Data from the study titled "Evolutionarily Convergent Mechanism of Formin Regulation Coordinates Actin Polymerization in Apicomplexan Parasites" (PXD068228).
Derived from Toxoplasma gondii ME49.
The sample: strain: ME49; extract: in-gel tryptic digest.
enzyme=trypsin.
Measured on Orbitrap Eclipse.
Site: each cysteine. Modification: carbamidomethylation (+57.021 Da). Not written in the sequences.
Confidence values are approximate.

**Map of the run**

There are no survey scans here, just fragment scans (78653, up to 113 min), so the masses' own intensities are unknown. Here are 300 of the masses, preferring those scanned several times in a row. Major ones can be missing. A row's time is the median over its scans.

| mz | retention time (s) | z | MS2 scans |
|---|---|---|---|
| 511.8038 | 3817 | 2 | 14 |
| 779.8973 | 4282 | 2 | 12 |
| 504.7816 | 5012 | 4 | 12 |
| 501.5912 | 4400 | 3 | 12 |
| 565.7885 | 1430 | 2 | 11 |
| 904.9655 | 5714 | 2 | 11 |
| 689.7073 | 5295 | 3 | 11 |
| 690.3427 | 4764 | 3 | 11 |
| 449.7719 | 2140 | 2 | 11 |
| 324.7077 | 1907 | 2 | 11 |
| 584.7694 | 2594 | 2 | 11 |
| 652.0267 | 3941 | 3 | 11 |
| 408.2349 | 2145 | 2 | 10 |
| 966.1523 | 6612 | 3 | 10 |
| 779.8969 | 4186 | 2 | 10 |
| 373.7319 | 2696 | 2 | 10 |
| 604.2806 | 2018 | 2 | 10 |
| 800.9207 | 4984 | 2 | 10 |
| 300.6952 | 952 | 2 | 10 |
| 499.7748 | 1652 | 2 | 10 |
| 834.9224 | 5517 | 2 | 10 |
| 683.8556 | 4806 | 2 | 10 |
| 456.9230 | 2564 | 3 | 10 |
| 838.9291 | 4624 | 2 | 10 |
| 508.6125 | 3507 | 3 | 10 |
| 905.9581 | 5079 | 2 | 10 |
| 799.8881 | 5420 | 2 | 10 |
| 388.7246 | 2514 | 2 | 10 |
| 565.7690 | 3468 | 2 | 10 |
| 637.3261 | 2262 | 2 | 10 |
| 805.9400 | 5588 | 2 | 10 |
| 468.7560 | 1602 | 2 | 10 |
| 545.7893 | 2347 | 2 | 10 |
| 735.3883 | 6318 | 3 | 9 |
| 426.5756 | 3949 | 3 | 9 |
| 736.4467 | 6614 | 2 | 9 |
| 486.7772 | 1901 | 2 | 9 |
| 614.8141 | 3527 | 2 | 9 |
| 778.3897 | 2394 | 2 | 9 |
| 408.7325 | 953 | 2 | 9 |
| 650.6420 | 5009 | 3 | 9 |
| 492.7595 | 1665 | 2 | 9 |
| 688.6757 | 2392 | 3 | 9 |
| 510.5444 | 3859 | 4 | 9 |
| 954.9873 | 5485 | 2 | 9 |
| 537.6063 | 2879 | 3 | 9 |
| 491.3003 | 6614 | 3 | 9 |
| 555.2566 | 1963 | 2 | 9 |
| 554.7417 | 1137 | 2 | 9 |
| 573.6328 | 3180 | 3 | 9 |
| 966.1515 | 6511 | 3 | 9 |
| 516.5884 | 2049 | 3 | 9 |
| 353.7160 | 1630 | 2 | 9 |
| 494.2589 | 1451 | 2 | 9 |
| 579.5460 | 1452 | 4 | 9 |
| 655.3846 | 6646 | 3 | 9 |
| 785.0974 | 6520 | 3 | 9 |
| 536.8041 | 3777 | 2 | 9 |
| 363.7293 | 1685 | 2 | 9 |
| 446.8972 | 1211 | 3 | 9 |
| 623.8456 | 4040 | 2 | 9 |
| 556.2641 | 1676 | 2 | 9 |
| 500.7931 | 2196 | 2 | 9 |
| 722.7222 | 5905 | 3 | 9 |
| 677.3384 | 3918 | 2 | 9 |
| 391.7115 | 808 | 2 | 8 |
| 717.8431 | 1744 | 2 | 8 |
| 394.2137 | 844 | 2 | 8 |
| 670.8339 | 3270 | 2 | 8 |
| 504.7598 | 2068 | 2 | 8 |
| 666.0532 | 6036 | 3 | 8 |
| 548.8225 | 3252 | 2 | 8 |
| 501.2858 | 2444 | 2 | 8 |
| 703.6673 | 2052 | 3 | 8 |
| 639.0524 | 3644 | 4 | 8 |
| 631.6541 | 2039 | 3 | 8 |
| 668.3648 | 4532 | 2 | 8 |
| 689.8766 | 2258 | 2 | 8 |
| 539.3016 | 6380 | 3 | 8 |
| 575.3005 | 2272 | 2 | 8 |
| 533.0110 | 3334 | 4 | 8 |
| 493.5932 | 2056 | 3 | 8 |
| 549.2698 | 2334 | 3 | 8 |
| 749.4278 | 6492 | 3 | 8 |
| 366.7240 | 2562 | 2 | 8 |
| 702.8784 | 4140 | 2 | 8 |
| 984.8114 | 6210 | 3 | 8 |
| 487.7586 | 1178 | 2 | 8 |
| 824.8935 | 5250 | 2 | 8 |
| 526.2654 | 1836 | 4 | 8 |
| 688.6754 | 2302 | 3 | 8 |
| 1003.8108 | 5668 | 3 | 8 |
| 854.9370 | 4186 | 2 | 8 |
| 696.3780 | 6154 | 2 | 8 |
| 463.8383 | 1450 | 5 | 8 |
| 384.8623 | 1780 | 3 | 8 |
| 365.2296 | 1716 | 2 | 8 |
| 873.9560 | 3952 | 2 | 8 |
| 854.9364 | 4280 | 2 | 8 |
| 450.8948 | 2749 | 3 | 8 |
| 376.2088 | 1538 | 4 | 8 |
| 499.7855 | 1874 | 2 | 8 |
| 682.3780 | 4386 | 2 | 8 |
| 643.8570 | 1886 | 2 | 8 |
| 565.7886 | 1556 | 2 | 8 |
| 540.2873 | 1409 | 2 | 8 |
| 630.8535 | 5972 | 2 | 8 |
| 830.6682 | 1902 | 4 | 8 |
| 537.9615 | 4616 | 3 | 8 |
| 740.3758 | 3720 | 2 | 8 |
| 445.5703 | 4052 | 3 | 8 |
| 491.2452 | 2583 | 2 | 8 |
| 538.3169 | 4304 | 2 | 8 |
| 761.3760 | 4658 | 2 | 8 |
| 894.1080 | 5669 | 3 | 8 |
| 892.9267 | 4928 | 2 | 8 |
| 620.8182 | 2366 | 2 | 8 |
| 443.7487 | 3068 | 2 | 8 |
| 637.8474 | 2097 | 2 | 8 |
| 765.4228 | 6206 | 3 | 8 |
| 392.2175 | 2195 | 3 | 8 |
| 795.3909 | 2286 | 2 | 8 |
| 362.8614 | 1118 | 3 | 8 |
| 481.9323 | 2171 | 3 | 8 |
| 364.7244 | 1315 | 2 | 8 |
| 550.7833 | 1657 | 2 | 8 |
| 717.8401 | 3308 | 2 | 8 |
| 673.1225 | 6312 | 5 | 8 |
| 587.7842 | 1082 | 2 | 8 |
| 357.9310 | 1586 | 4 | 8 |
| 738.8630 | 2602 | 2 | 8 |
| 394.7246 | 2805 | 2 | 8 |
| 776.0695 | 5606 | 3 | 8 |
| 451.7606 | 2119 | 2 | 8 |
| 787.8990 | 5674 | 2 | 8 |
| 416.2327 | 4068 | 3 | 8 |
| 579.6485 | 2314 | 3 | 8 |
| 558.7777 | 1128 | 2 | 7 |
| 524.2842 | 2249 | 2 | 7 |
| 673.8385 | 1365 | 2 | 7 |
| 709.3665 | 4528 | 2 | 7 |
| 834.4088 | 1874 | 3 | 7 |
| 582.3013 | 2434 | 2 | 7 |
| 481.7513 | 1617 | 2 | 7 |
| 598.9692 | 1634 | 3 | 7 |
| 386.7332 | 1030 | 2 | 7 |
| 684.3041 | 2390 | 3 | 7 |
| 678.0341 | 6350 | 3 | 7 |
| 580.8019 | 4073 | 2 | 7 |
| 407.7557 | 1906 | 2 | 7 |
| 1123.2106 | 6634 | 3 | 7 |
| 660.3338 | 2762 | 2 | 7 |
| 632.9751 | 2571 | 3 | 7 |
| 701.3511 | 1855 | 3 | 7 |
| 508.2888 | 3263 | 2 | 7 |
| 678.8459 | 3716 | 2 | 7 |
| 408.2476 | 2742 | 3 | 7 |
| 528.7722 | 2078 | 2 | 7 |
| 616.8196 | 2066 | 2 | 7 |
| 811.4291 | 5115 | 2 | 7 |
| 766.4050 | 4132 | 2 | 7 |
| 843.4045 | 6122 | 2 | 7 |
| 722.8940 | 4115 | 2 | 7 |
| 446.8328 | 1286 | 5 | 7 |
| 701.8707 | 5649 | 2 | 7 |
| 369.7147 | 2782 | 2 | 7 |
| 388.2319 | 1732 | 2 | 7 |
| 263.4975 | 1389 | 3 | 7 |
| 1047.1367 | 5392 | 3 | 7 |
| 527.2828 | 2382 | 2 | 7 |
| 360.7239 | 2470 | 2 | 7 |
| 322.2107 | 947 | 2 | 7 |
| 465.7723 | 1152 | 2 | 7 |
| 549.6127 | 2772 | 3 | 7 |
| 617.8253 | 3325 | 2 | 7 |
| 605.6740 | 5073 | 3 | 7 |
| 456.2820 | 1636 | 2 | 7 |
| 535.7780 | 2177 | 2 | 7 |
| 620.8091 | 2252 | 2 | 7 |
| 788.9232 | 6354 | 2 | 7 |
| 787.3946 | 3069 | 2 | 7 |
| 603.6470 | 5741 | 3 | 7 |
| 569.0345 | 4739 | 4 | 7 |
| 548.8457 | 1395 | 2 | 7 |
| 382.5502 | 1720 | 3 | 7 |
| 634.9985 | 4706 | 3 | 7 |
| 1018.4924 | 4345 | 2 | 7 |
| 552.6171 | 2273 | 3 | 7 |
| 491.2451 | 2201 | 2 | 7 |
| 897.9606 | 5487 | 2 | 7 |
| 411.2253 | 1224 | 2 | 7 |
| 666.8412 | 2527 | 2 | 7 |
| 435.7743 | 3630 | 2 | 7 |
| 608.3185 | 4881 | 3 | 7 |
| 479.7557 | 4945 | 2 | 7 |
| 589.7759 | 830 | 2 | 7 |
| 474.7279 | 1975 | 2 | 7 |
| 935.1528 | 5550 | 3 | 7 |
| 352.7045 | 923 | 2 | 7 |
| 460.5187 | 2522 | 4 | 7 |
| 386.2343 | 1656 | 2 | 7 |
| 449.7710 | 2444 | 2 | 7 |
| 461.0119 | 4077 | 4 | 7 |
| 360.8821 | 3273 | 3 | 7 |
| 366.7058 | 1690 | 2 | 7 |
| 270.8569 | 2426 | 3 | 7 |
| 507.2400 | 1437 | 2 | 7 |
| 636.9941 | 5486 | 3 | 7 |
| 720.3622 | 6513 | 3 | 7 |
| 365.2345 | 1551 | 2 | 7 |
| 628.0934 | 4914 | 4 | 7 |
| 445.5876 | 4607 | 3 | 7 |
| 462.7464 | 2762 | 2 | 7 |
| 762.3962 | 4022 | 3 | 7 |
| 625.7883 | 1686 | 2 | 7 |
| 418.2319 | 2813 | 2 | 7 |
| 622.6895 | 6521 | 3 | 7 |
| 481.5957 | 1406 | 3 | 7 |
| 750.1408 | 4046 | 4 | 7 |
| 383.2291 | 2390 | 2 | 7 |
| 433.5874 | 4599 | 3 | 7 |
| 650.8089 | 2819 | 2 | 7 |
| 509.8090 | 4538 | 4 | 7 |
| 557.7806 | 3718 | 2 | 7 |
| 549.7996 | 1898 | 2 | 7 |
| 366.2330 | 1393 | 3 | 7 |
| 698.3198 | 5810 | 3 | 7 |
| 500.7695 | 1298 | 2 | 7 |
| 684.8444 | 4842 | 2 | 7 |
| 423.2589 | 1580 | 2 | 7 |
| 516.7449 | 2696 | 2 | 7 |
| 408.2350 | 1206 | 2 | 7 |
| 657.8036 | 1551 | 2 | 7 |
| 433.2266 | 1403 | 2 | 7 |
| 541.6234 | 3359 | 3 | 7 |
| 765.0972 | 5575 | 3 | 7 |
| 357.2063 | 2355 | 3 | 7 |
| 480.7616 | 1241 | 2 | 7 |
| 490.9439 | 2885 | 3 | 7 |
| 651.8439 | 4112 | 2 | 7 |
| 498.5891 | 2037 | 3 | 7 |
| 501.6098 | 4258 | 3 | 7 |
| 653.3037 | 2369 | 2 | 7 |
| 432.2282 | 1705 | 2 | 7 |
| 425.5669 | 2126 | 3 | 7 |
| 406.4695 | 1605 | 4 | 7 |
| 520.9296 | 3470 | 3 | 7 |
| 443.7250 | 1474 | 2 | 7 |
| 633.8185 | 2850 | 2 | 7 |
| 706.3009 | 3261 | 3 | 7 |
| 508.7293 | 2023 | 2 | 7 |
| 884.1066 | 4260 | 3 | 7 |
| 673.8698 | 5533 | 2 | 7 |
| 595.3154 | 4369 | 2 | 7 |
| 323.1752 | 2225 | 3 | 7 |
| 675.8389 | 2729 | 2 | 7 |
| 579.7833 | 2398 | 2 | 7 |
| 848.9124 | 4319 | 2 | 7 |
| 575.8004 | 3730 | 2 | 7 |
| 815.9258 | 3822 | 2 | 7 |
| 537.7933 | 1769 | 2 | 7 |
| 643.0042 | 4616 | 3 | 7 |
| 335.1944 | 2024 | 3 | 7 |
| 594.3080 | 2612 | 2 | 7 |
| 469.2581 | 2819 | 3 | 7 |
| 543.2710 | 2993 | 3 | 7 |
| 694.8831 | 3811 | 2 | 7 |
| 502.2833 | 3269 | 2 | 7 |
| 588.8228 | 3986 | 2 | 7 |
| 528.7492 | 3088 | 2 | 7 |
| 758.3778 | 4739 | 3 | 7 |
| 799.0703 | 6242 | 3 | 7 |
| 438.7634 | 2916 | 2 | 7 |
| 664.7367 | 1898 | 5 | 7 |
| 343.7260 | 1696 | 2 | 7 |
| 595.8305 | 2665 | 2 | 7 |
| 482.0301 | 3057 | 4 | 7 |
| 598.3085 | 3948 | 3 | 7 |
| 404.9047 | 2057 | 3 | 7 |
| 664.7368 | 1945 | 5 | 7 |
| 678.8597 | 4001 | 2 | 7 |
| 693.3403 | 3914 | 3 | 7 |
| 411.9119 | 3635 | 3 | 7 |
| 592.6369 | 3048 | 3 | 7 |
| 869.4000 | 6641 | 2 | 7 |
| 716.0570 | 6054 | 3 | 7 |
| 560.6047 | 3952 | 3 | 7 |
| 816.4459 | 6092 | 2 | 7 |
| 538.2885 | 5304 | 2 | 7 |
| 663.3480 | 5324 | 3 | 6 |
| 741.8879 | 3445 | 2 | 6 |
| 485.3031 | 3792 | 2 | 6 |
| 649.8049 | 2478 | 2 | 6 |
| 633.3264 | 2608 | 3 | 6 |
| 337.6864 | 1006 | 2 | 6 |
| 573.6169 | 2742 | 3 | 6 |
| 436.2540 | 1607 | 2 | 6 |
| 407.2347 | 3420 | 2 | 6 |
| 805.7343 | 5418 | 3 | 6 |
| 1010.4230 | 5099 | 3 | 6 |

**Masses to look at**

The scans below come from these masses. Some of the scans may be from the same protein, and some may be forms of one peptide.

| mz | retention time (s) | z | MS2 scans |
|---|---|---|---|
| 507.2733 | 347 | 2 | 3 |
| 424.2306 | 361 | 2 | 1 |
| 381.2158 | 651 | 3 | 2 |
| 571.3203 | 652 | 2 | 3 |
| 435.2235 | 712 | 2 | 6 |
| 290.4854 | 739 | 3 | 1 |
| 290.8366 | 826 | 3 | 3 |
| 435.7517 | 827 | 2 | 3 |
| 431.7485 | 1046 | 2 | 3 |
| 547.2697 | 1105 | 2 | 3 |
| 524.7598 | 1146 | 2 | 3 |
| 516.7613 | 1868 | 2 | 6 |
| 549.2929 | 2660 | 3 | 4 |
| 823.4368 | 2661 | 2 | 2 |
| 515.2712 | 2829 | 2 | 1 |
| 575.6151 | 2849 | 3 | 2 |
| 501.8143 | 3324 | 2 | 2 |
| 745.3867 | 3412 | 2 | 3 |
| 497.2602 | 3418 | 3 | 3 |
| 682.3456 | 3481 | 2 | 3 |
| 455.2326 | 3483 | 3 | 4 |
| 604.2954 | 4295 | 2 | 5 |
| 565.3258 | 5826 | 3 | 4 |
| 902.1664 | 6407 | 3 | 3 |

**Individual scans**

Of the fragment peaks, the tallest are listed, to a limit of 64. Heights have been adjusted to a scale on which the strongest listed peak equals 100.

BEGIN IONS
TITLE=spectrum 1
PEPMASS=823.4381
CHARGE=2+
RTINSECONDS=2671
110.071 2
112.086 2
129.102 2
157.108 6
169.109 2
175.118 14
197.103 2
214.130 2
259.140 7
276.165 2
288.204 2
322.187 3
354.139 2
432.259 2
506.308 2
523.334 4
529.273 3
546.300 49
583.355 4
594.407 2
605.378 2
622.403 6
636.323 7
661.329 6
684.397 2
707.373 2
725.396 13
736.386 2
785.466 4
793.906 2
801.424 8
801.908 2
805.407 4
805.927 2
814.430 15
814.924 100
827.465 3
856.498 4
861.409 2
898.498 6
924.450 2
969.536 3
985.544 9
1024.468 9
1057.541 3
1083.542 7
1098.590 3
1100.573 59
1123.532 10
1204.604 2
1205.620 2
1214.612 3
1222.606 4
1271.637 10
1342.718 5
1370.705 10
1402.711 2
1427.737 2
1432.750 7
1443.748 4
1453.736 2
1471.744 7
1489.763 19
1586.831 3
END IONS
Peak annotations: 112.09 (R-NH3 immonium); 157.11 (y1-H2O); 175.12 (y1); 197.10 (b2-NH3); 214.13 (b2); 259.14 (y2-NH3); 276.17 (y2); 432.26 (y4); 506.31 (b5-NH3); 523.33 (b5); 529.27 (y5-NH3); 546.30 (y5); 594.41 (a6); 605.38 (b6-NH3); 622.40 (b6); 636.32 (b12(2+)); 661.33 (y6); 736.39 (b14(2+)); 785.47 (b7); 814.43 (precursor-H2O(2+)); 814.92 (precursor-NH3(2+)); 856.50 (b8); 861.41 (y8); 985.54 (b9); 1024.47 (y9); 1083.54 (b10-NH3); 1100.57 (b10); 1123.53 (y10); 1204.60 (y11-H2O); 1214.61 (b11); 1222.61 (y11); 1271.64 (b12); 1342.72 (a13); 1370.71 (b13); 1432.75 (y13); 1453.74 (b14-H2O); 1471.74 (b14); 1489.76 (y14)
Proposed sequence: RGPLVVYAEDNGVTR
Assignment confidence: 99%

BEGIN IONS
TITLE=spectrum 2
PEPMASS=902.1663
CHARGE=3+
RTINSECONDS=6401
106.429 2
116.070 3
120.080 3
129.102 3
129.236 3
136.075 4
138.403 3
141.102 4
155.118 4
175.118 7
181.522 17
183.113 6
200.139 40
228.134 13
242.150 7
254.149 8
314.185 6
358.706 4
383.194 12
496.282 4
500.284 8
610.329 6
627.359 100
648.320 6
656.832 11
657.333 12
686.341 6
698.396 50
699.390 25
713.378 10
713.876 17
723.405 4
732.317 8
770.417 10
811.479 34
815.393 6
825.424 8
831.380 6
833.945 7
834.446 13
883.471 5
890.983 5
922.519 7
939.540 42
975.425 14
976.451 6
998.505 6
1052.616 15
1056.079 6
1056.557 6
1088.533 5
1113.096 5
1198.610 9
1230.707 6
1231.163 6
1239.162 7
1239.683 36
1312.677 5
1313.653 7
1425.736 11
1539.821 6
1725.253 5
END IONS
Peak annotations: 175.12 (y1); 200.14 (a2); 228.13 (b2); 242.15 (internal LQ); 254.15 (internal PGV); 314.19 (y7(2+)); 383.19 (internal PGVE); 610.33 (b6); 627.36 (y7); 648.32 (b12-NH3(2+)); 656.83 (b12(2+)); 657.33 (b12(2+) iso1); 698.40 (y8); 713.38 (b13(2+)); 713.88 (b13(2+) iso1); 723.41 (b7); 811.48 (y9); 883.47 (b16(2+)); 922.52 (y10-NH3); 939.54 (y10); 1052.62 (y11); 1239.16 (y24(2+)); 1312.68 (b12); 1425.74 (b13)
Proposed sequence: NIPGVELCKVDSLNLLQLAPGGALGR
Assignment confidence: 90%

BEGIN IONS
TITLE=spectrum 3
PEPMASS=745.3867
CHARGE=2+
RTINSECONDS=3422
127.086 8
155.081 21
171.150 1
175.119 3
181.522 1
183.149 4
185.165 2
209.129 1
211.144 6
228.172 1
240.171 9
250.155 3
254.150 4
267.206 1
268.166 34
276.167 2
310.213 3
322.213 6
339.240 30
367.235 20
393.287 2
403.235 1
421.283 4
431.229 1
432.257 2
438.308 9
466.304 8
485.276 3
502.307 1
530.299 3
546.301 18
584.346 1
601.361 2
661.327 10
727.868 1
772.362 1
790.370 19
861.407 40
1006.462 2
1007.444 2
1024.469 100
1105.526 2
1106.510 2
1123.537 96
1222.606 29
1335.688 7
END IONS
Relative to scan 1, this peptide measures about 156.10 Da lighter. The peaks in common include that scan's y2, y4, y5, y6, y8, y9, y10 and y11. Shifted by that mass: scan 1's b5 to 367.24 (b4 here), b6 to 466.30 (b5 here).
Peak annotations: 127.09 (a2); 155.08 (b2); 175.12 (y1); 183.15 (internal PL-CO); 211.14 (internal PL); 240.17 (a3); 250.16 (b3-H2O); 268.17 (b3); 276.17 (y2); 310.21 (internal PLV); 339.24 (a4); 367.24 (b4); 432.26 (y4); 438.31 (a5); 466.30 (b5); 546.30 (y5); 661.33 (y6); 772.36 (y7-H2O); 790.37 (y7); 861.41 (y8); 1006.46 (y9-H2O); 1007.44 (y9-NH3); 1024.47 (y9); 1105.53 (y10-H2O); 1106.51 (y10-NH3); 1123.54 (y10); 1222.61 (y11); 1335.69 (y12)
Proposed sequence: GPLVVYAEDNGVTR
Assignment confidence: 99%

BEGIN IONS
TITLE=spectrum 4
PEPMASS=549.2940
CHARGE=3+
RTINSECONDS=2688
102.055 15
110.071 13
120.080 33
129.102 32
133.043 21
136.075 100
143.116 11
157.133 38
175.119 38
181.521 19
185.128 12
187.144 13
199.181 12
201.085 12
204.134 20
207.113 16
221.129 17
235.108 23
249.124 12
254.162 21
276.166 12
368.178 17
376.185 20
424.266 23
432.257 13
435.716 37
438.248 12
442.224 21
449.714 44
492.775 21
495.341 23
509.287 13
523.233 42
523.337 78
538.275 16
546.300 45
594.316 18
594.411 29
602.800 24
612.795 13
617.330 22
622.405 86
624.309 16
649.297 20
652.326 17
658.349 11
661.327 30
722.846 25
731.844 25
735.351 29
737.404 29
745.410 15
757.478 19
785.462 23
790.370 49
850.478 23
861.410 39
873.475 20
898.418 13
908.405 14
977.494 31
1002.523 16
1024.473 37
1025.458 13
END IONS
The same neutral mass as scan 1, at another charge and at about the same time. The peaks in common include scan 1's b7, y1, y2, y4, y5, y6, y8 and y9.
Peak annotations: 102.06 (E immonium); 136.08 (Y immonium); 175.12 (y1); 276.17 (y2); 424.27 (b4); 432.26 (y4); 495.34 (a5); 523.34 (b5); 546.30 (y5); 594.41 (a6); 602.80 (y11-H2O(2+)); 622.41 (b6); 661.33 (y6); 757.48 (a7); 785.46 (b7); 790.37 (y7); 861.41 (y8); 1024.47 (y9)
Proposed sequence: RGPLVVYAEDNGVTR
Assignment confidence: 99%

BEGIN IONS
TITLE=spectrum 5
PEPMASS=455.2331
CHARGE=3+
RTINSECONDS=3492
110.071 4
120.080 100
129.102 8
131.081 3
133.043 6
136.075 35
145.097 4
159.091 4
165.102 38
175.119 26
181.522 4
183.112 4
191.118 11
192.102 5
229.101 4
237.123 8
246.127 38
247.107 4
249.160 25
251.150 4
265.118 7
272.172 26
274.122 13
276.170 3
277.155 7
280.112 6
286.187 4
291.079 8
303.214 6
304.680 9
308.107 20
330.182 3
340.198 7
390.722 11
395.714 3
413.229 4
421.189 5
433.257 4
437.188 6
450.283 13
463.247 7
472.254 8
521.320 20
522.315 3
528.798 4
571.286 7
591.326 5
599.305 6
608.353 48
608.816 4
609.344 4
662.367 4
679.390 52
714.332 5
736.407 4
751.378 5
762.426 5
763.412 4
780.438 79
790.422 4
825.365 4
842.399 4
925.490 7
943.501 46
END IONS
Peak annotations: 120.08 (F immonium); 133.04 (C(cam) immonium); 136.08 (Y immonium); 175.12 (y1); 237.12 (internal YT-CO); 246.13 (internal CL-CO); 247.11 (internal YT-H2O); 249.16 (internal LY-CO); 265.12 (internal YT); 274.12 (internal CL); 276.17 (internal FK); 277.16 (internal LY); 280.11 (a2); 286.19 (y2-NH3); 303.21 (y2); 304.68 (y5(2+)); 308.11 (b2); 340.20 (y6(2+)); 390.72 (y7(2+)); 421.19 (b3); 433.26 (y3-NH3); 437.19 (internal CLY); 450.28 (y3); 463.25 (y8-H2O(2+)); 472.25 (y8(2+)); 521.32 (y4); 528.80 (y9(2+)); 591.33 (y5-NH3); 608.35 (y5); 608.82 (y10(2+)); 662.37 (y6-NH3); 679.39 (y6); 762.43 (y7-H2O); 763.41 (y7-NH3); 780.44 (y7); 825.37 (b7-H2O); 925.49 (y8-H2O); 943.50 (y8)
Proposed sequence: FCLYTASAFKR
Assignment confidence: 99%

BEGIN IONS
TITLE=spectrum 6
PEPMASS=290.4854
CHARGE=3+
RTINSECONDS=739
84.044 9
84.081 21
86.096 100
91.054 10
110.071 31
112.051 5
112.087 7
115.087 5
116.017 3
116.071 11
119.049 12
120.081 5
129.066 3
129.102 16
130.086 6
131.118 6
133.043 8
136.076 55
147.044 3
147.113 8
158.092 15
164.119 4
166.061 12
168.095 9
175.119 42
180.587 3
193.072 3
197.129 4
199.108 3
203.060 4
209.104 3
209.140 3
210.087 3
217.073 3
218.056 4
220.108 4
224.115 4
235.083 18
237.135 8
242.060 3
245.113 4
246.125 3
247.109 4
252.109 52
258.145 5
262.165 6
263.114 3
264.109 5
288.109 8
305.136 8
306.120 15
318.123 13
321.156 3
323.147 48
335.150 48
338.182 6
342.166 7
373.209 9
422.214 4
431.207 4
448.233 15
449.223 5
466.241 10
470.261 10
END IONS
Peak annotations: 86.10 (L/I immonium); 110.07 (H immonium); 112.09 (R-NH3 immonium); 133.04 (C(cam) immonium); 158.09 (y1-NH3); 175.12 (y1); 209.10 (internal HA); 224.12 (a2); 235.08 (b2-NH3); 252.11 (b2); 305.14 (b3-H2O); 306.12 (b3-NH3); 318.12 (y2-NH3); 323.15 (b3); 335.15 (y2); 422.21 (b4); 431.21 (y3-NH3); 448.23 (y3)
Proposed sequence: NHAVLCR
Assignment confidence: 99%

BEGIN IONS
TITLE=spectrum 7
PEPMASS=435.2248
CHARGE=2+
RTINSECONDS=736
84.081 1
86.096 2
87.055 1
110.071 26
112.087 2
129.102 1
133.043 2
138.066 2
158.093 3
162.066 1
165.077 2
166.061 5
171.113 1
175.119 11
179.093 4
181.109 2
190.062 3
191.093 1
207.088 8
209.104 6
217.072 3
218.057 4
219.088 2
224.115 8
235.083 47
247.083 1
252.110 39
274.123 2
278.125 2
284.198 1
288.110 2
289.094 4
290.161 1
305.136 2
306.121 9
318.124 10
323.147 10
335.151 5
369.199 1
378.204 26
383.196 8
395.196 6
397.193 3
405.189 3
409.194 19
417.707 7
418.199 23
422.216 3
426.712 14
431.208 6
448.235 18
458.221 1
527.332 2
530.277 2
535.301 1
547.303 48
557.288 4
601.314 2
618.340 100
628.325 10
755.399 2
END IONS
Same neutral mass as scan 6, at another charge and at about the same time. The peaks in common include that scan's b2, b3, b4, y1, y2 and y3.
Peak annotations: 86.10 (L/I immonium); 87.06 (a1); 110.07 (H immonium); 112.09 (R-NH3 immonium); 133.04 (C(cam) immonium); 158.09 (y1-NH3); 171.11 (internal AV); 175.12 (y1); 181.11 (internal HA-CO); 209.10 (internal HA); 224.12 (a2); 235.08 (b2-NH3); 252.11 (b2); 274.12 (internal LC); 284.20 (internal AVL); 305.14 (b3-H2O); 306.12 (b3-NH3); 318.12 (y2-NH3); 323.15 (b3); 335.15 (y2); 378.20 (y6(2+)); 405.19 (b4-NH3); 422.22 (b4); 426.71 (precursor-NH3(2+)); 431.21 (y3-NH3); 448.24 (y3); 530.28 (y4-NH3); 535.30 (b5); 547.30 (y4); 601.31 (y5-NH3); 618.34 (y5); 755.40 (y6)
Proposed sequence: NHAVLCR
Assignment confidence: 99%

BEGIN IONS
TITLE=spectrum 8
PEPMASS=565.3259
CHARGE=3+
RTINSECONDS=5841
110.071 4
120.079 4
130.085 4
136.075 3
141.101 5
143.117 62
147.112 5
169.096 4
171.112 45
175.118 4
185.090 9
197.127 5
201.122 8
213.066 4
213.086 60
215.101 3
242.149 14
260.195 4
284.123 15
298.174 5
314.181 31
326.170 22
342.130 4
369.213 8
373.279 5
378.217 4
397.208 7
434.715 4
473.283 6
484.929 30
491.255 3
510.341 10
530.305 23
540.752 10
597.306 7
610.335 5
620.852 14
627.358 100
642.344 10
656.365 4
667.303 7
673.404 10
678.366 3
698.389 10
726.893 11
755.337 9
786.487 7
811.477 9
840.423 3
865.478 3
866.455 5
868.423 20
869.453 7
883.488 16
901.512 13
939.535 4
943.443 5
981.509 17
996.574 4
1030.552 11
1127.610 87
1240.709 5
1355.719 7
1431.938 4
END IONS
Compared with scan 2, this peptide measures about 1010.52 Da lighter. Recurring here: that scan's y1, y7, y7(2+), y8, y9 and y10.
Peak annotations: 175.12 (y1); 215.10 (b2); 242.15 (internal GAL); 284.12 (b3-H2O); 314.18 (y7(2+)); 397.21 (b4-H2O); 473.28 (y5); 530.31 (y6); 610.34 (y7-NH3); 627.36 (y7); 642.34 (b6); 698.39 (y8); 811.48 (y9); 865.48 (b8-H2O); 866.46 (b8-NH3); 883.49 (b8); 939.54 (y10); 996.57 (b9)
Proposed sequence: VDSLNLLQLAPGGALGR
Assignment confidence: 99%

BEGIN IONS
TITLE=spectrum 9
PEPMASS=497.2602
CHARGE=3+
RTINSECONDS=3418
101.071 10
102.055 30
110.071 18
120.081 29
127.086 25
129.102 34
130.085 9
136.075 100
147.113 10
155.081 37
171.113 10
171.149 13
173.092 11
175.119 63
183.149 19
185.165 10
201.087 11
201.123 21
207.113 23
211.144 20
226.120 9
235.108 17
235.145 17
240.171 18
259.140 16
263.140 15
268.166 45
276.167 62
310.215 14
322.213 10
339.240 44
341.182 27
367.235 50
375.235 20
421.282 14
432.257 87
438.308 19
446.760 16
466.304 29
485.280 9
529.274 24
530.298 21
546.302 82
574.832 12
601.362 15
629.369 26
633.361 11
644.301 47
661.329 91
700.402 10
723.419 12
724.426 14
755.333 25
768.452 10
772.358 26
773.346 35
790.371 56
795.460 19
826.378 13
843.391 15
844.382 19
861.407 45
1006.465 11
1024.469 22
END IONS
Same neutral mass as scan 3, at another charge and at about the same time. The peaks in common include scan 3's y1, y2, y4, y5, y6, y7, y8 and y9.
Peak annotations: 102.06 (E immonium); 127.09 (a2); 136.08 (Y immonium); 155.08 (b2); 173.09 (internal AE-CO); 175.12 (y1); 183.15 (internal PL-CO); 201.09 (internal AE); 201.12 (internal VT); 207.11 (internal YA-CO); 211.14 (internal PL); 235.11 (internal YA); 235.15 (internal VY-CO); 240.17 (a3); 259.14 (y2-NH3); 263.14 (internal VY); 268.17 (b3); 276.17 (y2); 310.22 (internal PLV); 339.24 (a4); 367.24 (b4); 375.24 (y3); 432.26 (y4); 438.31 (a5); 466.30 (b5); 529.27 (y5-NH3); 546.30 (y5); 629.37 (b6); 644.30 (y6-NH3); 661.33 (y6); 700.40 (b7); 772.36 (y7-H2O); 773.35 (y7-NH3); 790.37 (y7); 843.39 (y8-H2O); 844.38 (y8-NH3); 861.41 (y8); 1006.47 (y9-H2O); 1024.47 (y9)
Proposed sequence: GPLVVYAEDNGVTR
Assignment confidence: 99%

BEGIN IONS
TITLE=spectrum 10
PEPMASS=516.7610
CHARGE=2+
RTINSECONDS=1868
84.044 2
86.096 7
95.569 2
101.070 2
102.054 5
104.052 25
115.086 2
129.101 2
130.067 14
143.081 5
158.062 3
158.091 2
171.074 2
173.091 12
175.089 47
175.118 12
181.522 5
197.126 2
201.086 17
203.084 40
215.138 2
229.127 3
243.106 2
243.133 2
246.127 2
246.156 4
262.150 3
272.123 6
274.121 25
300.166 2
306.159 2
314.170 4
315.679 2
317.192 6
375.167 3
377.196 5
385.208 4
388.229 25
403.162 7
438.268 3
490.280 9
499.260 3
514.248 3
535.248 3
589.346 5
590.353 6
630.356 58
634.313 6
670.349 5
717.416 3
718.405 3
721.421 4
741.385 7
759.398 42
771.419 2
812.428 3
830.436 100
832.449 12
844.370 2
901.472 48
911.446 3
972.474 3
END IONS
Peak annotations: 84.04 (E-H2O immonium); 86.10 (L/I immonium); 102.05 (E immonium); 104.05 (M immonium); 115.09 (internal AA-CO); 143.08 (internal AA); 158.09 (y1-NH3); 173.09 (internal AE-CO); 175.09 (a2); 175.12 (y1); 201.09 (internal AE); 203.08 (b2); 215.14 (internal EL-CO); 229.13 (y2-NH3); 243.13 (internal EL); 246.13 (a3); 246.16 (y2); 272.12 (internal AAE); 274.12 (b3); 300.17 (y3-NH3); 314.17 (internal AEL); 315.68 (y6(2+)); 317.19 (y3); 375.17 (a4); 385.21 (internal AAEL); 388.23 (y4); 403.16 (b4); 499.26 (y5-H2O); 630.36 (y6); 741.39 (y7-H2O); 759.40 (y7); 812.43 (y8-H2O); 830.44 (y8); 901.47 (y9)
Proposed sequence: MAAELEAAAR
Assignment confidence: 99%

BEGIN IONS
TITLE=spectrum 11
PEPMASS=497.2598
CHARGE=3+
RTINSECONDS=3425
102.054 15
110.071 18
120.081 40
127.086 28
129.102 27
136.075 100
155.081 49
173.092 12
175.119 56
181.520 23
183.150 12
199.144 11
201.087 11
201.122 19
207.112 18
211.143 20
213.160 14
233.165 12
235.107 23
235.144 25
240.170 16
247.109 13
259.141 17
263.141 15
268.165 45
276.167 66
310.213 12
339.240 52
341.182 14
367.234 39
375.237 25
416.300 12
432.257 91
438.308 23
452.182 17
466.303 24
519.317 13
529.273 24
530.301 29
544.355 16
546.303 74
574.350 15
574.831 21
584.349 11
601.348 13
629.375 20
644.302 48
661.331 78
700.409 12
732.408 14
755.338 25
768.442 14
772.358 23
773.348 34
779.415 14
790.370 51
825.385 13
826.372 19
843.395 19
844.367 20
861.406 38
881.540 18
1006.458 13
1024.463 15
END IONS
Same precursor as scan 9 and at about the same time. Shared peaks include scan 9's y2, y3, y4, y5, y6, y7, y8 and y9.
Peak annotations: 102.05 (E immonium); 127.09 (a2); 136.08 (Y immonium); 155.08 (b2); 173.09 (internal AE-CO); 175.12 (y1); 183.15 (internal PL-CO); 199.14 (internal VV); 201.09 (internal AE); 201.12 (internal VT); 207.11 (internal YA-CO); 211.14 (internal PL); 213.16 (internal LV); 235.11 (internal YA); 235.14 (internal VY-CO); 240.17 (a3); 259.14 (y2-NH3); 263.14 (internal VY); 268.17 (b3); 276.17 (y2); 310.21 (internal PLV); 339.24 (a4); 367.23 (b4); 375.24 (y3); 432.26 (y4); 438.31 (a5); 466.30 (b5); 529.27 (y5-NH3); 546.30 (y5); 629.38 (b6); 644.30 (y6-NH3); 661.33 (y6); 700.41 (b7); 772.36 (y7-H2O); 773.35 (y7-NH3); 790.37 (y7); 843.40 (y8-H2O); 844.37 (y8-NH3); 861.41 (y8); 1006.46 (y9-H2O); 1024.46 (y9)
Proposed sequence: GPLVVYAEDNGVTR
Assignment confidence: 99%

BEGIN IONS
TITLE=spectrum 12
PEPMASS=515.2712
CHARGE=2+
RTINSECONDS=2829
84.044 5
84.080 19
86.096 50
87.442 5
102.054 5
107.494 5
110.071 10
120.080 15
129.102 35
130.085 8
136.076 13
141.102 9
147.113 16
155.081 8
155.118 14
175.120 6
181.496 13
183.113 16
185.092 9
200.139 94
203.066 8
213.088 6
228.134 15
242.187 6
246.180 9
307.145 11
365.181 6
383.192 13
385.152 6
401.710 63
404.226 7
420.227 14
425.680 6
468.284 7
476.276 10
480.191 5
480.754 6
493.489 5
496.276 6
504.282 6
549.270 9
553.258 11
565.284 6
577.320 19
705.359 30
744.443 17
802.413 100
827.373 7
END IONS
Peak annotations: 84.04 (E-H2O immonium); 84.08 (K-NH3 immonium); 86.10 (L/I immonium); 102.05 (E immonium); 129.10 (y1-H2O); 130.09 (y1-NH3); 147.11 (y1); 155.08 (internal PG); 200.14 (a2); 228.13 (b2); 307.15 (y2); 365.18 (b4-NH3); 383.19 (internal PGVE); 401.71 (y7(2+)); 420.23 (y3); 496.28 (internal PGVEL); 549.27 (y4); 705.36 (y6); 802.41 (y7)
Proposed sequence: NIPGVELCK
Assignment confidence: 90%

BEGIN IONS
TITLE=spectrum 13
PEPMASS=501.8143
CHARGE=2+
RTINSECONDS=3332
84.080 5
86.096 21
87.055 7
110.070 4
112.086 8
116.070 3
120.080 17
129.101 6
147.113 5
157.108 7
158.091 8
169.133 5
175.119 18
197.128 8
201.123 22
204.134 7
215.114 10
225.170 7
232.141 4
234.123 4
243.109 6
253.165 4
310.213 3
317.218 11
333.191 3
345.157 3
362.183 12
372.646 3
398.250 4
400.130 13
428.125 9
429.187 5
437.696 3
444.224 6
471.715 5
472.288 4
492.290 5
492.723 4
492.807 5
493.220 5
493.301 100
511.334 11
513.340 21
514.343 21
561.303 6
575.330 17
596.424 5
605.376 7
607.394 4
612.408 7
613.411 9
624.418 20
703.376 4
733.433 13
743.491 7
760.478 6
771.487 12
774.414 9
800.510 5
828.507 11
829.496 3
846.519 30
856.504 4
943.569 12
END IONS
Peak annotations: 86.10 (L/I immonium); 112.09 (R-NH3 immonium); 120.08 (F immonium); 157.11 (y1-H2O); 158.09 (y1-NH3); 175.12 (y1); 215.11 (y2-NH3); 232.14 (y2); 253.17 (b2-NH3); 362.18 (y3-NH3); 398.25 (b3); 492.29 (y4); 492.81 (precursor-H2O(2+)); 493.30 (precursor-NH3(2+)); 511.33 (b4); 596.42 (a5); 605.38 (y5); 607.39 (b5-NH3); 624.42 (b5); 733.43 (y6); 743.49 (a6); 771.49 (b6); 800.51 (a7); 828.51 (b7); 829.50 (y7-NH3); 846.52 (y7)
Proposed sequence: RLQLLFGR
Assignment confidence: 99%

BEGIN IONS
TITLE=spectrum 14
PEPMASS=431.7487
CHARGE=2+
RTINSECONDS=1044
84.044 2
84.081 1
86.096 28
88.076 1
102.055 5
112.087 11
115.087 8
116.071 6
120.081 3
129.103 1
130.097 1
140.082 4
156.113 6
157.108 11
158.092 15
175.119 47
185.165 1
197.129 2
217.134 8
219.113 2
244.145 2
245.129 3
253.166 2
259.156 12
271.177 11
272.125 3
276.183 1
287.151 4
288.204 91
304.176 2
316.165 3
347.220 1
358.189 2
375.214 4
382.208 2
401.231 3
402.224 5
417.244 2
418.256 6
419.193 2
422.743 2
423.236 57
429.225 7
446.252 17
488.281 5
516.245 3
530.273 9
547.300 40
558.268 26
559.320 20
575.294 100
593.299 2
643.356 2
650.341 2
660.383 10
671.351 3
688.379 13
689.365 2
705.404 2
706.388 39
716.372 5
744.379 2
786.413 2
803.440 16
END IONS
Peak annotations: 84.04 (E-H2O immonium); 86.10 (L/I immonium); 102.06 (E immonium); 112.09 (R-NH3 immonium); 120.08 (F immonium); 157.11 (y1-H2O); 158.09 (y1-NH3); 175.12 (y1); 219.11 (internal FA); 271.18 (y2-NH3); 272.13 (internal AAE); 276.18 (a2); 287.15 (b2-NH3); 288.20 (y2); 304.18 (b2); 347.22 (a3); 358.19 (b3-NH3); 375.21 (b3); 417.24 (y3); 418.26 (a4); 419.19 (internal FAAE); 422.74 (precursor-H2O(2+)); 423.24 (precursor-NH3(2+)); 429.23 (b4-NH3); 446.25 (b4); 488.28 (y4); 547.30 (a5); 558.27 (b5-NH3); 559.32 (y5); 575.29 (b5); 660.38 (a6); 671.35 (b6-NH3); 688.38 (b6); 689.37 (y6-NH3); 706.39 (y6)
Proposed sequence: RFAAEIR
Assignment confidence: 99%

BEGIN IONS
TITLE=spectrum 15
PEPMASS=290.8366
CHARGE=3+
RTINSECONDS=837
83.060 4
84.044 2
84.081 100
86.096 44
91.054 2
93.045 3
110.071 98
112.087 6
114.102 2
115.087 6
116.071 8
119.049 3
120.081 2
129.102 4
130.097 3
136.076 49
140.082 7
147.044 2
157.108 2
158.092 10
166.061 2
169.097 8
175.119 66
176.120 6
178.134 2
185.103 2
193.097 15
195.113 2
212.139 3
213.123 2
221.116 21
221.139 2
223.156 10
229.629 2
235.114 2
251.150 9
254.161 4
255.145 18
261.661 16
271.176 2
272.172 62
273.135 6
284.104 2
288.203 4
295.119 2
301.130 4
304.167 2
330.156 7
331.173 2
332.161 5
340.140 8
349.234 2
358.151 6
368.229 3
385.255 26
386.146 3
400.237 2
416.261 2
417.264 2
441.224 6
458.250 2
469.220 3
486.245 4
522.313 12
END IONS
Peak annotations: 84.08 (K-NH3 immonium); 86.10 (L/I immonium); 110.07 (H immonium); 112.09 (R-NH3 immonium); 136.08 (Y immonium); 157.11 (y1-H2O); 158.09 (y1-NH3); 169.10 (b2-NH3); 175.12 (y1); 176.12 (y1 iso1); 223.16 (internal HL-CO); 235.11 (b4-NH3(2+)); 251.15 (internal HL); 254.16 (y2-H2O); 255.15 (y2-NH3); 261.66 (y4(2+)); 272.17 (y2); 273.14 (internal YH-CO); 301.13 (internal YH); 331.17 (b3-H2O); 332.16 (b3-NH3); 358.15 (internal GYH); 368.23 (y3-NH3); 385.26 (y3); 458.25 (a4); 469.22 (b4-NH3); 486.25 (b4); 522.31 (y4)
Proposed sequence: KGYHLPR
Assignment confidence: 99%

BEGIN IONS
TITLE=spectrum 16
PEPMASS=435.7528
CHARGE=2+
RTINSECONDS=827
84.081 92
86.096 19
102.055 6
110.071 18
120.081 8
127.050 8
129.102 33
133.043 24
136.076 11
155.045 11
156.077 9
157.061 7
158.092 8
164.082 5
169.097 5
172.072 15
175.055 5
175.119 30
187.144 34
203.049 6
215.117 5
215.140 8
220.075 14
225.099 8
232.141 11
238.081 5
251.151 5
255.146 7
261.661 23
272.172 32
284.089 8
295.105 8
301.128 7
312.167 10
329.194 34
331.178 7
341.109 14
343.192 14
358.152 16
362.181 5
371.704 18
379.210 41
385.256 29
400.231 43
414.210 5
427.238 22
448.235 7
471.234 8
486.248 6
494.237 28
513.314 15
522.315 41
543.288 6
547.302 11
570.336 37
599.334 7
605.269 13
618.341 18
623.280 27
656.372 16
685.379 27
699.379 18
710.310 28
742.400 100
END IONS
The same neutral mass as scan 15, at another charge and at about the same time. Recurring here: scan 15's b4, y1, y2, y3, y4 and y4(2+).
Peak annotations: 84.08 (K-NH3 immonium); 86.10 (L/I immonium); 110.07 (H immonium); 136.08 (Y immonium); 158.09 (y1-NH3); 169.10 (b2-NH3); 175.12 (y1); 255.15 (y2-NH3); 261.66 (y4(2+)); 272.17 (y2); 331.18 (b3-H2O); 343.19 (y5(2+)); 358.15 (internal GYH); 371.70 (y6(2+)); 385.26 (y3); 427.24 (precursor-NH3(2+)); 471.23 (internal GYHL); 486.25 (b4); 522.32 (y4); 599.33 (b5); 685.38 (y5); 742.40 (y6)
Proposed sequence: KGYHLPR
Assignment confidence: 99%
Likely co-fragmented peptide: CSEDFGR, 2+, precursor 435.67. Ions: 232.14 (y2); 379.21 (y3); 494.24 (y4); 623.28 (y5); 710.31 (y6)

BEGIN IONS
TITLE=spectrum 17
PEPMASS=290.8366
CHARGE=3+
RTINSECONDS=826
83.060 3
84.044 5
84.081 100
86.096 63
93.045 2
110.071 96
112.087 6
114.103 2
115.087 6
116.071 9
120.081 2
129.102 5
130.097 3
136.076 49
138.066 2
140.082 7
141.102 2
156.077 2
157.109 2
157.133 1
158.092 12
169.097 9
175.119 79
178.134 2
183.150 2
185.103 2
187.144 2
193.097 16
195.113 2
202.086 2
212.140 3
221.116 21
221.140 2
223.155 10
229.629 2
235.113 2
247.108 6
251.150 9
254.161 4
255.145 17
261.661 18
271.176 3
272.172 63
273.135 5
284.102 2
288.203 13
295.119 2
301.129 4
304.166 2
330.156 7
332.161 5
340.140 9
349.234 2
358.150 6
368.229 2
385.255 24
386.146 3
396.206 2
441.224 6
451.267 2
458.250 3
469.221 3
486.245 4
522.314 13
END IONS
The same precursor as scan 15 and at about the same time. Recurring here: scan 15's b4, y1, y2, y3, y4 and y4(2+).
Peak annotations: 84.08 (K-NH3 immonium); 86.10 (L/I immonium); 110.07 (H immonium); 112.09 (R-NH3 immonium); 136.08 (Y immonium); 157.11 (y1-H2O); 158.09 (y1-NH3); 169.10 (b2-NH3); 175.12 (y1); 223.16 (internal HL-CO); 235.11 (b4-NH3(2+)); 251.15 (internal HL); 254.16 (y2-H2O); 255.15 (y2-NH3); 261.66 (y4(2+)); 272.17 (y2); 273.14 (internal YH-CO); 301.13 (internal YH); 332.16 (b3-NH3); 358.15 (internal GYH); 368.23 (y3-NH3); 385.26 (y3); 458.25 (a4); 469.22 (b4-NH3); 486.25 (b4); 522.31 (y4)
Proposed sequence: KGYHLPR
Assignment confidence: 99%

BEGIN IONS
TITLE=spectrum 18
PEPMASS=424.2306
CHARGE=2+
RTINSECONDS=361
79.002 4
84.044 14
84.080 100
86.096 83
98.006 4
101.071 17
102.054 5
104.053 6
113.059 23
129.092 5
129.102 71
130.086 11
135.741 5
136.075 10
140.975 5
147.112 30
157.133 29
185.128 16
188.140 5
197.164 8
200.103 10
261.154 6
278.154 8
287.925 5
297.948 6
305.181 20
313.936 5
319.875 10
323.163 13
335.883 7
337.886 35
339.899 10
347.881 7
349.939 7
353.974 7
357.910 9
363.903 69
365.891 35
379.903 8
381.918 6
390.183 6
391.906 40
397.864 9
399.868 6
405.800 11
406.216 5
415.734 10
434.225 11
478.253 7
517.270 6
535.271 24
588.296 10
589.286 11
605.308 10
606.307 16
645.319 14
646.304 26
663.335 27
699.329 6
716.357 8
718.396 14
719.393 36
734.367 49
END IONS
Peak annotations: 84.04 (E-H2O immonium); 84.08 (K-NH3 immonium); 86.10 (L/I immonium); 101.07 (Q immonium); 102.05 (E immonium); 129.10 (y1-H2O); 130.09 (y1-NH3); 147.11 (y1); 157.13 (a2); 185.13 (b2); 305.18 (y3); 323.16 (y6-H2O(2+)); 434.23 (y4); 535.27 (y5); 645.32 (y6-H2O); 646.30 (y6-NH3); 663.34 (y6); 716.36 (y7-H2O); 734.37 (y7)
Proposed sequence: LAQTEGTK
Assignment confidence: 99%

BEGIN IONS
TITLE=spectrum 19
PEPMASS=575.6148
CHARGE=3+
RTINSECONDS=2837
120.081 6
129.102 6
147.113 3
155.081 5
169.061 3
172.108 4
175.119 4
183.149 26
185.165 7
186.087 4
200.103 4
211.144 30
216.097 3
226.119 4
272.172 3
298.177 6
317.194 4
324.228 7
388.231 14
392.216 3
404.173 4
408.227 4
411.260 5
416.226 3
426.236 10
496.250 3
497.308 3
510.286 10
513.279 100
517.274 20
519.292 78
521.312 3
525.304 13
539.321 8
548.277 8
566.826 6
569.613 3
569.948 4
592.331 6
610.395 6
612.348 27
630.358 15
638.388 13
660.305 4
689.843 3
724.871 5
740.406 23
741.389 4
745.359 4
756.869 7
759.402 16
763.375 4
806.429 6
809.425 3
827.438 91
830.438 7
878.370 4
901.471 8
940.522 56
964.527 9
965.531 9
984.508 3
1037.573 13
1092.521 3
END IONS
Against scan 10, this peptide measures about 692.32 Da heavier. The peaks in common include that scan's y1, y3, y4, y6, y7, y8 and y9.
Peak annotations: 120.08 (F immonium); 172.11 (a2); 175.12 (y1); 200.10 (b2); 317.19 (y3); 388.23 (y4); 404.17 (b7-NH3(2+)); 517.27 (y5); 569.61 (precursor-H2O(3+)); 569.95 (precursor-H2O(3+) iso1); 612.35 (y6-H2O); 630.36 (y6); 660.31 (b6-NH3); 689.84 (y13(2+)); 741.39 (y7-H2O); 759.40 (y7); 763.38 (y14(2+)); 830.44 (y8); 878.37 (b8-NH3); 901.47 (y9); 984.51 (y10-CH4SO)
Proposed sequence: QAFSDKM[Oxidation]AAELEAAAR
Assignment confidence: 99%
Likely co-fragmented peptide: LPLSQVPGSPR, 2+, precursor 575.83. Ions: 211.14 (b2); 272.17 (y2); 324.23 (b3); 411.26 (b4); 416.23 (y4); 513.28 (y5); 539.32 (b5); 638.39 (b6); 740.41 (y7); 827.44 (y8); 940.52 (y9); 1037.57 (y10)

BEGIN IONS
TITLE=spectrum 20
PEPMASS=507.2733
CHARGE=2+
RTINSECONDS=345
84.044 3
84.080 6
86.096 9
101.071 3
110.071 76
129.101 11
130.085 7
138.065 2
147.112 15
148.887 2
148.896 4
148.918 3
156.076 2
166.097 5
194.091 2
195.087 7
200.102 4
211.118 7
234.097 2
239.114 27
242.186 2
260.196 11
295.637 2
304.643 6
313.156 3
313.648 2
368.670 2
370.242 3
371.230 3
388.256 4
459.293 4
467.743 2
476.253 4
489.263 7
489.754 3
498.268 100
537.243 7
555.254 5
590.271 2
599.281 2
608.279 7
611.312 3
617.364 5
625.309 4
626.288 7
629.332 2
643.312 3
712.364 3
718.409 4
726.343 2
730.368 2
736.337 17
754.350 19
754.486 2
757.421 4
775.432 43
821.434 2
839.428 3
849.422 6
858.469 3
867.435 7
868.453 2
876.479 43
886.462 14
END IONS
Peak annotations: 84.04 (Q-NH3 immonium); 84.08 (K-NH3 immonium); 86.10 (L/I immonium); 101.07 (Q immonium); 110.07 (H immonium); 129.10 (y1-H2O); 130.09 (y1-NH3); 147.11 (y1); 200.10 (internal AQ); 211.12 (a2); 239.11 (b2); 242.19 (y2-H2O); 260.20 (y2); 304.64 (b7-H2O(2+)); 313.65 (b7(2+)); 368.67 (b8-H2O(2+)); 370.24 (y3-H2O); 371.23 (y3-NH3); 388.26 (y3); 459.29 (y4); 498.27 (precursor-H2O(2+)); 537.24 (b6-H2O); 555.25 (b6); 608.28 (b7-H2O); 617.36 (y6); 626.29 (b7); 718.41 (y7); 736.34 (b8-H2O); 754.35 (b8); 757.42 (y8-H2O); 775.43 (y8); 849.42 (b9-H2O); 858.47 (y9-H2O); 867.44 (b9); 876.48 (y9)
Proposed sequence: HTGTGTAQLK
Assignment confidence: 99%

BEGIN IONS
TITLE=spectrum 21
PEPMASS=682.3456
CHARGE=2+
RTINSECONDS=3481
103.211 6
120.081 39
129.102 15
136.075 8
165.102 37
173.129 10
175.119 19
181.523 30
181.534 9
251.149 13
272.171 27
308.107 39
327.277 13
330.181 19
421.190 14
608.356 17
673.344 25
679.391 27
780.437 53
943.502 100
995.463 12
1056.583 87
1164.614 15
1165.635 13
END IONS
The same neutral mass as scan 5, in a different charge state and at about the same time. The peaks in common include that scan's b2, b3, y1, y5, y6, y7 and y8.
Peak annotations: 120.08 (F immonium); 136.08 (Y immonium); 175.12 (y1); 308.11 (b2); 421.19 (b3); 608.36 (y5); 673.34 (precursor-H2O(2+)); 679.39 (y6); 780.44 (y7); 943.50 (y8); 1056.58 (y9)
Proposed sequence: FCLYTASAFKR
Assignment confidence: 99%

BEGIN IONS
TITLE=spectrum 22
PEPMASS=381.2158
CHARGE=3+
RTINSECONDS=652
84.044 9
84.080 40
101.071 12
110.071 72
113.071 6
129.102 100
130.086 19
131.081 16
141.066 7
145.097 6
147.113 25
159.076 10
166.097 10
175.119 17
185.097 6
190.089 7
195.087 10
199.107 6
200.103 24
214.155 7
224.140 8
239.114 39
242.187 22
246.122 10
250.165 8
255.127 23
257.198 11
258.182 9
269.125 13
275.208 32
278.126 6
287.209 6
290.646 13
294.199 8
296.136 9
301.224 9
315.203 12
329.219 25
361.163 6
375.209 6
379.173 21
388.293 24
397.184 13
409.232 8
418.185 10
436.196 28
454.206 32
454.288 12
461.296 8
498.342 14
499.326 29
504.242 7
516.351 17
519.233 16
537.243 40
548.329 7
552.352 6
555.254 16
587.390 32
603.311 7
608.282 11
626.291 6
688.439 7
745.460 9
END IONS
Compared with scan 20, the neutral mass is about 128.09 Da heavier. Recurring here: scan 20's b2, b6, b7 and y1. Moved by the same mass: that scan's y2 to 388.29 (y3 here), y3 to 516.35 (y4 here), y4 to 587.39 (y5 here), y6 to 745.46 (y7 here).
Peak annotations: 84.04 (Q-NH3 immonium); 84.08 (K-NH3 immonium); 101.07 (Q immonium); 110.07 (H immonium); 129.10 (y1-H2O); 130.09 (y1-NH3); 131.08 (internal TG-CO); 141.07 (internal TG-H2O); 147.11 (y1); 159.08 (internal TG); 190.09 (b4-H2O(2+)); 200.10 (internal AQ); 239.11 (b2); 242.19 (internal LK); 250.17 (y4-NH3(2+)); 257.20 (y2-H2O); 258.18 (y2-NH3); 269.13 (b6-H2O(2+)); 275.21 (y2); 294.20 (y5(2+)); 296.14 (b3); 375.21 (precursor-H2O(3+)); 379.17 (b4-H2O); 388.29 (y3); 397.18 (b4); 436.20 (b5-H2O); 454.21 (b5); 498.34 (y4-H2O); 499.33 (y4-NH3); 516.35 (y4); 537.24 (b6-H2O); 555.25 (b6); 587.39 (y5); 608.28 (b7-H2O); 626.29 (b7); 688.44 (y6); 745.46 (y7)
Proposed sequence: HTGTGTAQLKK
Assignment confidence: 99%

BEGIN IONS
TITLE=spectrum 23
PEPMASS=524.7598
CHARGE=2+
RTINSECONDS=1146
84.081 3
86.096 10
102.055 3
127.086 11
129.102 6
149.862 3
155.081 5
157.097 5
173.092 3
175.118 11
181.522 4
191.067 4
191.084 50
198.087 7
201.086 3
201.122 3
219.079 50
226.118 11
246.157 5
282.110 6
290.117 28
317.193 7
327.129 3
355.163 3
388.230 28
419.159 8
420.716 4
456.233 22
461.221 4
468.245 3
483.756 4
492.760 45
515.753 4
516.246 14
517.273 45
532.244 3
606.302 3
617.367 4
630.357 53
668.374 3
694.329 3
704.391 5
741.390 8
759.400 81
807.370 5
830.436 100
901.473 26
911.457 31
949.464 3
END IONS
Compared with scan 10, this peptide measures about 16.00 Da heavier. Shared peaks include scan 10's y1, y2, y3, y4, y6, y7, y8 and y9. Shifted by that mass: that scan's b2 to 219.08, b3 to 290.12, b4 to 419.16.
Peak annotations: 86.10 (L/I immonium); 102.06 (E immonium); 155.08 (b2-CH4SO); 173.09 (internal AE-CO); 175.12 (y1); 191.08 (a2); 201.09 (internal AE); 219.08 (b2); 226.12 (b3-CH4SO); 246.16 (y2); 290.12 (b3); 317.19 (y3); 355.16 (b4-CH4SO); 388.23 (y4); 419.16 (b4); 468.25 (b5-CH4SO); 492.76 (precursor-CH4SO(2+)); 515.75 (precursor-H2O(2+)); 516.25 (precursor-NH3(2+)); 517.27 (y5); 532.24 (b5); 630.36 (y6); 741.39 (y7-H2O); 759.40 (y7); 830.44 (y8); 901.47 (y9)
Proposed sequence: M[Oxidation]AAELEAAAR
Assignment confidence: 99%

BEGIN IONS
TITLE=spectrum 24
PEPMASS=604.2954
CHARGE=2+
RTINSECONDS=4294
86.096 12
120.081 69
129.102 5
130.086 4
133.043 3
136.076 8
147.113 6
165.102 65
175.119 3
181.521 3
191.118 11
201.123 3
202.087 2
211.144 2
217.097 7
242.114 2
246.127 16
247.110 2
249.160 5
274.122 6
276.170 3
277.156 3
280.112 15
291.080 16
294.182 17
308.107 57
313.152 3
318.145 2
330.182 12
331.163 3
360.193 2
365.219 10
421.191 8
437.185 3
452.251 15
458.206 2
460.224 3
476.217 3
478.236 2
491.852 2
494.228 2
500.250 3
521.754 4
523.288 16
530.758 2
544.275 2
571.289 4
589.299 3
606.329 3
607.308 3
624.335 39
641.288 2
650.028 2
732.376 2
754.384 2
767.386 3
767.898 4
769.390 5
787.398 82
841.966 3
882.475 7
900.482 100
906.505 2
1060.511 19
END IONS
Compared with scan 21, the neutral mass is about 156.10 Da lighter. The peaks in common include that scan's b2 and b3. Shifted by that mass: scan 21's y5 to 452.25 (y4 here), y6 to 523.29 (y5 here), y7 to 624.34 (y6 here), y8 to 787.40 (y7 here), y9 to 900.48 (y8 here).
Peak annotations: 86.10 (L/I immonium); 120.08 (F immonium); 129.10 (y1-H2O); 130.09 (y1-NH3); 133.04 (C(cam) immonium); 136.08 (Y immonium); 147.11 (y1); 246.13 (internal CL-CO); 274.12 (internal CL); 276.17 (y2-H2O); 277.16 (y2-NH3); 280.11 (a2); 294.18 (y2); 308.11 (b2); 331.16 (internal TASA); 365.22 (y3); 421.19 (b3); 437.19 (internal CLY); 452.25 (y4); 521.75 (y9-H2O(2+)); 523.29 (y5); 530.76 (y9(2+)); 606.33 (y6-H2O); 607.31 (y6-NH3); 624.34 (y6); 769.39 (y7-H2O); 787.40 (y7); 882.48 (y8-H2O); 900.48 (y8); 1060.51 (y9)
Proposed sequence: FCLYTASAFK
Assignment confidence: 99%

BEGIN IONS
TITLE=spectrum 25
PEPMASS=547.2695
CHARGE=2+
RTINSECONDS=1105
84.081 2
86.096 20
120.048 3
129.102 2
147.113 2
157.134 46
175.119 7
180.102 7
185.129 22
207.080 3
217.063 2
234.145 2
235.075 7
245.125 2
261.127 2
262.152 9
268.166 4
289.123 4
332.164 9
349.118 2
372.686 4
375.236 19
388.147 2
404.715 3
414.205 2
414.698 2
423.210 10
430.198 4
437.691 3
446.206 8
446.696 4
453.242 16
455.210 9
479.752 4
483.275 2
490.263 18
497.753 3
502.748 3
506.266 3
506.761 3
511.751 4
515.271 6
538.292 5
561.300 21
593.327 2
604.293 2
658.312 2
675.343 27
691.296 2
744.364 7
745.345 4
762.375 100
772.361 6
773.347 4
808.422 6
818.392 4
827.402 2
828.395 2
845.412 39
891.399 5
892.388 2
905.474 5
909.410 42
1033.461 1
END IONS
Peak annotations: 86.10 (L/I immonium); 157.13 (a2); 175.12 (y1); 185.13 (b2); 207.08 (internal M[Oxidation]S-CO); 217.06 (internal M[Oxidation]S-H2O); 235.08 (internal M[Oxidation]S); 245.13 (y2-NH3); 261.13 (internal LM[Oxidation]); 262.15 (y2); 268.17 (b3-CH4SO); 332.16 (b3); 349.12 (internal M[Oxidation]SN); 372.69 (y7-H2O(2+)); 375.24 (y3); 388.15 (internal SNAD); 423.21 (y8-CH4SO(2+)); 446.21 (y8-H2O(2+)); 446.70 (y8-NH3(2+)); 455.21 (y8(2+)); 479.75 (y9-CH4SO(2+)); 490.26 (y4); 502.75 (y9-H2O(2+)); 511.75 (y9(2+)); 515.27 (precursor-CH4SO(2+)); 561.30 (y5); 658.31 (y6-NH3); 675.34 (y6); 744.36 (y7-H2O); 745.35 (y7-NH3); 762.38 (y7); 845.41 (y8-CH4SO); 891.40 (y8-H2O); 892.39 (y8-NH3); 909.41 (y8)
Proposed sequence: ALM[Oxidation]SNADLSR
Assignment confidence: 99%

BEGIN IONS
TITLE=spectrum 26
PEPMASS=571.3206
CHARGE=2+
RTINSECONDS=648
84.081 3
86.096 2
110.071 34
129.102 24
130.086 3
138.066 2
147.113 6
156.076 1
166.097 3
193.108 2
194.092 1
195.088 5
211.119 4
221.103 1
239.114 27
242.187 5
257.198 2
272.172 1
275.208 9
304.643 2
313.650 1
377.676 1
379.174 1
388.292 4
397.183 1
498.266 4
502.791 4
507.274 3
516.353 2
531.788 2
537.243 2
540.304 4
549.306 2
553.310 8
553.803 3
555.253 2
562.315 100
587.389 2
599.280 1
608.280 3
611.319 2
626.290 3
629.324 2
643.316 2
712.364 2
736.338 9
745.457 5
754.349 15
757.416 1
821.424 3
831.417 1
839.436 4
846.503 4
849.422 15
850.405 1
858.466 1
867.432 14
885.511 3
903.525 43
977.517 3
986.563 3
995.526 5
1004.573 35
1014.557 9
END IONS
The same neutral mass as scan 22, in a different charge state and at about the same time. The peaks in common include that scan's b6, b7, y1, y2, y3, y4, y5 and y7.
Peak annotations: 84.08 (K-NH3 immonium); 86.10 (L/I immonium); 110.07 (H immonium); 129.10 (y1-H2O); 130.09 (y1-NH3); 147.11 (y1); 211.12 (a2); 221.10 (b2-H2O); 239.11 (b2); 242.19 (internal LK); 257.20 (y2-H2O); 275.21 (y2); 304.64 (b7-H2O(2+)); 313.65 (b7(2+)); 377.68 (b8(2+)); 379.17 (b4-H2O); 388.29 (y3); 397.18 (b4); 498.27 (b10(2+)); 502.79 (y10(2+)); 516.35 (y4); 537.24 (b6-H2O); 555.25 (b6); 562.32 (precursor-H2O(2+)); 587.39 (y5); 608.28 (b7-H2O); 626.29 (b7); 736.34 (b8-H2O); 745.46 (y7); 754.35 (b8); 839.44 (a9); 846.50 (y8); 849.42 (b9-H2O); 850.41 (b9-NH3); 867.43 (b9); 885.51 (y9-H2O); 903.53 (y9); 977.52 (b10-H2O); 986.56 (y10-H2O); 995.53 (b10); 1004.57 (y10)
Proposed sequence: HTGTGTAQLKK
Assignment confidence: 99%

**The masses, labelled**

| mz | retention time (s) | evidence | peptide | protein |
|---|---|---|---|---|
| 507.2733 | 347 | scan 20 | HTGTGTAQLK | RPL4 |
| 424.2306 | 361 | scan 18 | LAQTEGTK | RPL4 |
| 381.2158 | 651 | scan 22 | HTGTGTAQLKK | RPL4 |
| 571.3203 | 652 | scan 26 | HTGTGTAQLKK | RPL4 |
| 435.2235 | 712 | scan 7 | NHAVLCR | RPL4 |
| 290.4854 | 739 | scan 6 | NHAVLCR | RPL4 |
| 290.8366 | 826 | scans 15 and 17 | KGYHLPR | RPL4 |
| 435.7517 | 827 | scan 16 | KGYHLPR | RPL4 |
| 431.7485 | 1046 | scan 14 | RFAAEIR | RPL4 |
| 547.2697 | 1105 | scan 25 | ALM[Oxidation]SNADLSR | RPL4 |
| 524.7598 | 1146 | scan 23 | M[Oxidation]AAELEAAAR | RPL4 |
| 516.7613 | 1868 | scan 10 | MAAELEAAAR | RPL4 |
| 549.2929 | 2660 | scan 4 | RGPLVVYAEDNGVTR | RPL4 |
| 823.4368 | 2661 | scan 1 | RGPLVVYAEDNGVTR | RPL4 |
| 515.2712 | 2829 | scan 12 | NIPGVELCK | RPL4 |
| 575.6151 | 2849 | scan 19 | QAFSDKM[Oxidation]AAELEAAAR | RPL4 |
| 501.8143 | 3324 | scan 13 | RLQLLFGR | RPL4 |
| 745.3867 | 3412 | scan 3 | GPLVVYAEDNGVTR | RPL4 |
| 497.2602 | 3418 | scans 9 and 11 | GPLVVYAEDNGVTR | RPL4 |
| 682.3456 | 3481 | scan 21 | FCLYTASAFKR | RPL4 |
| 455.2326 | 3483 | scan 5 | FCLYTASAFKR | RPL4 |
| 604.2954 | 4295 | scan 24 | FCLYTASAFK | RPL4 |
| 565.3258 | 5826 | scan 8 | VDSLNLLQLAPGGALGR | RPL4 |
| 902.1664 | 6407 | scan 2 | NIPGVELCKVDSLNLLQLAPGGALGR | RPL4 |

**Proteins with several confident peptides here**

- Scans 1, 2, 3, 4, 5, 6, 7, 8, 9, 10, 11, 12, 13, 14, 15, 16, 17, 18, 19, 20, 21, 22, 23, 24, 25 and 26: 17 peptides of Ribosomal protein RPL4 (RPL4, S8ESF3). These scans cover residues 238-252, 256-326, 357-363, 377-384 and 409-431 of its 448 residues.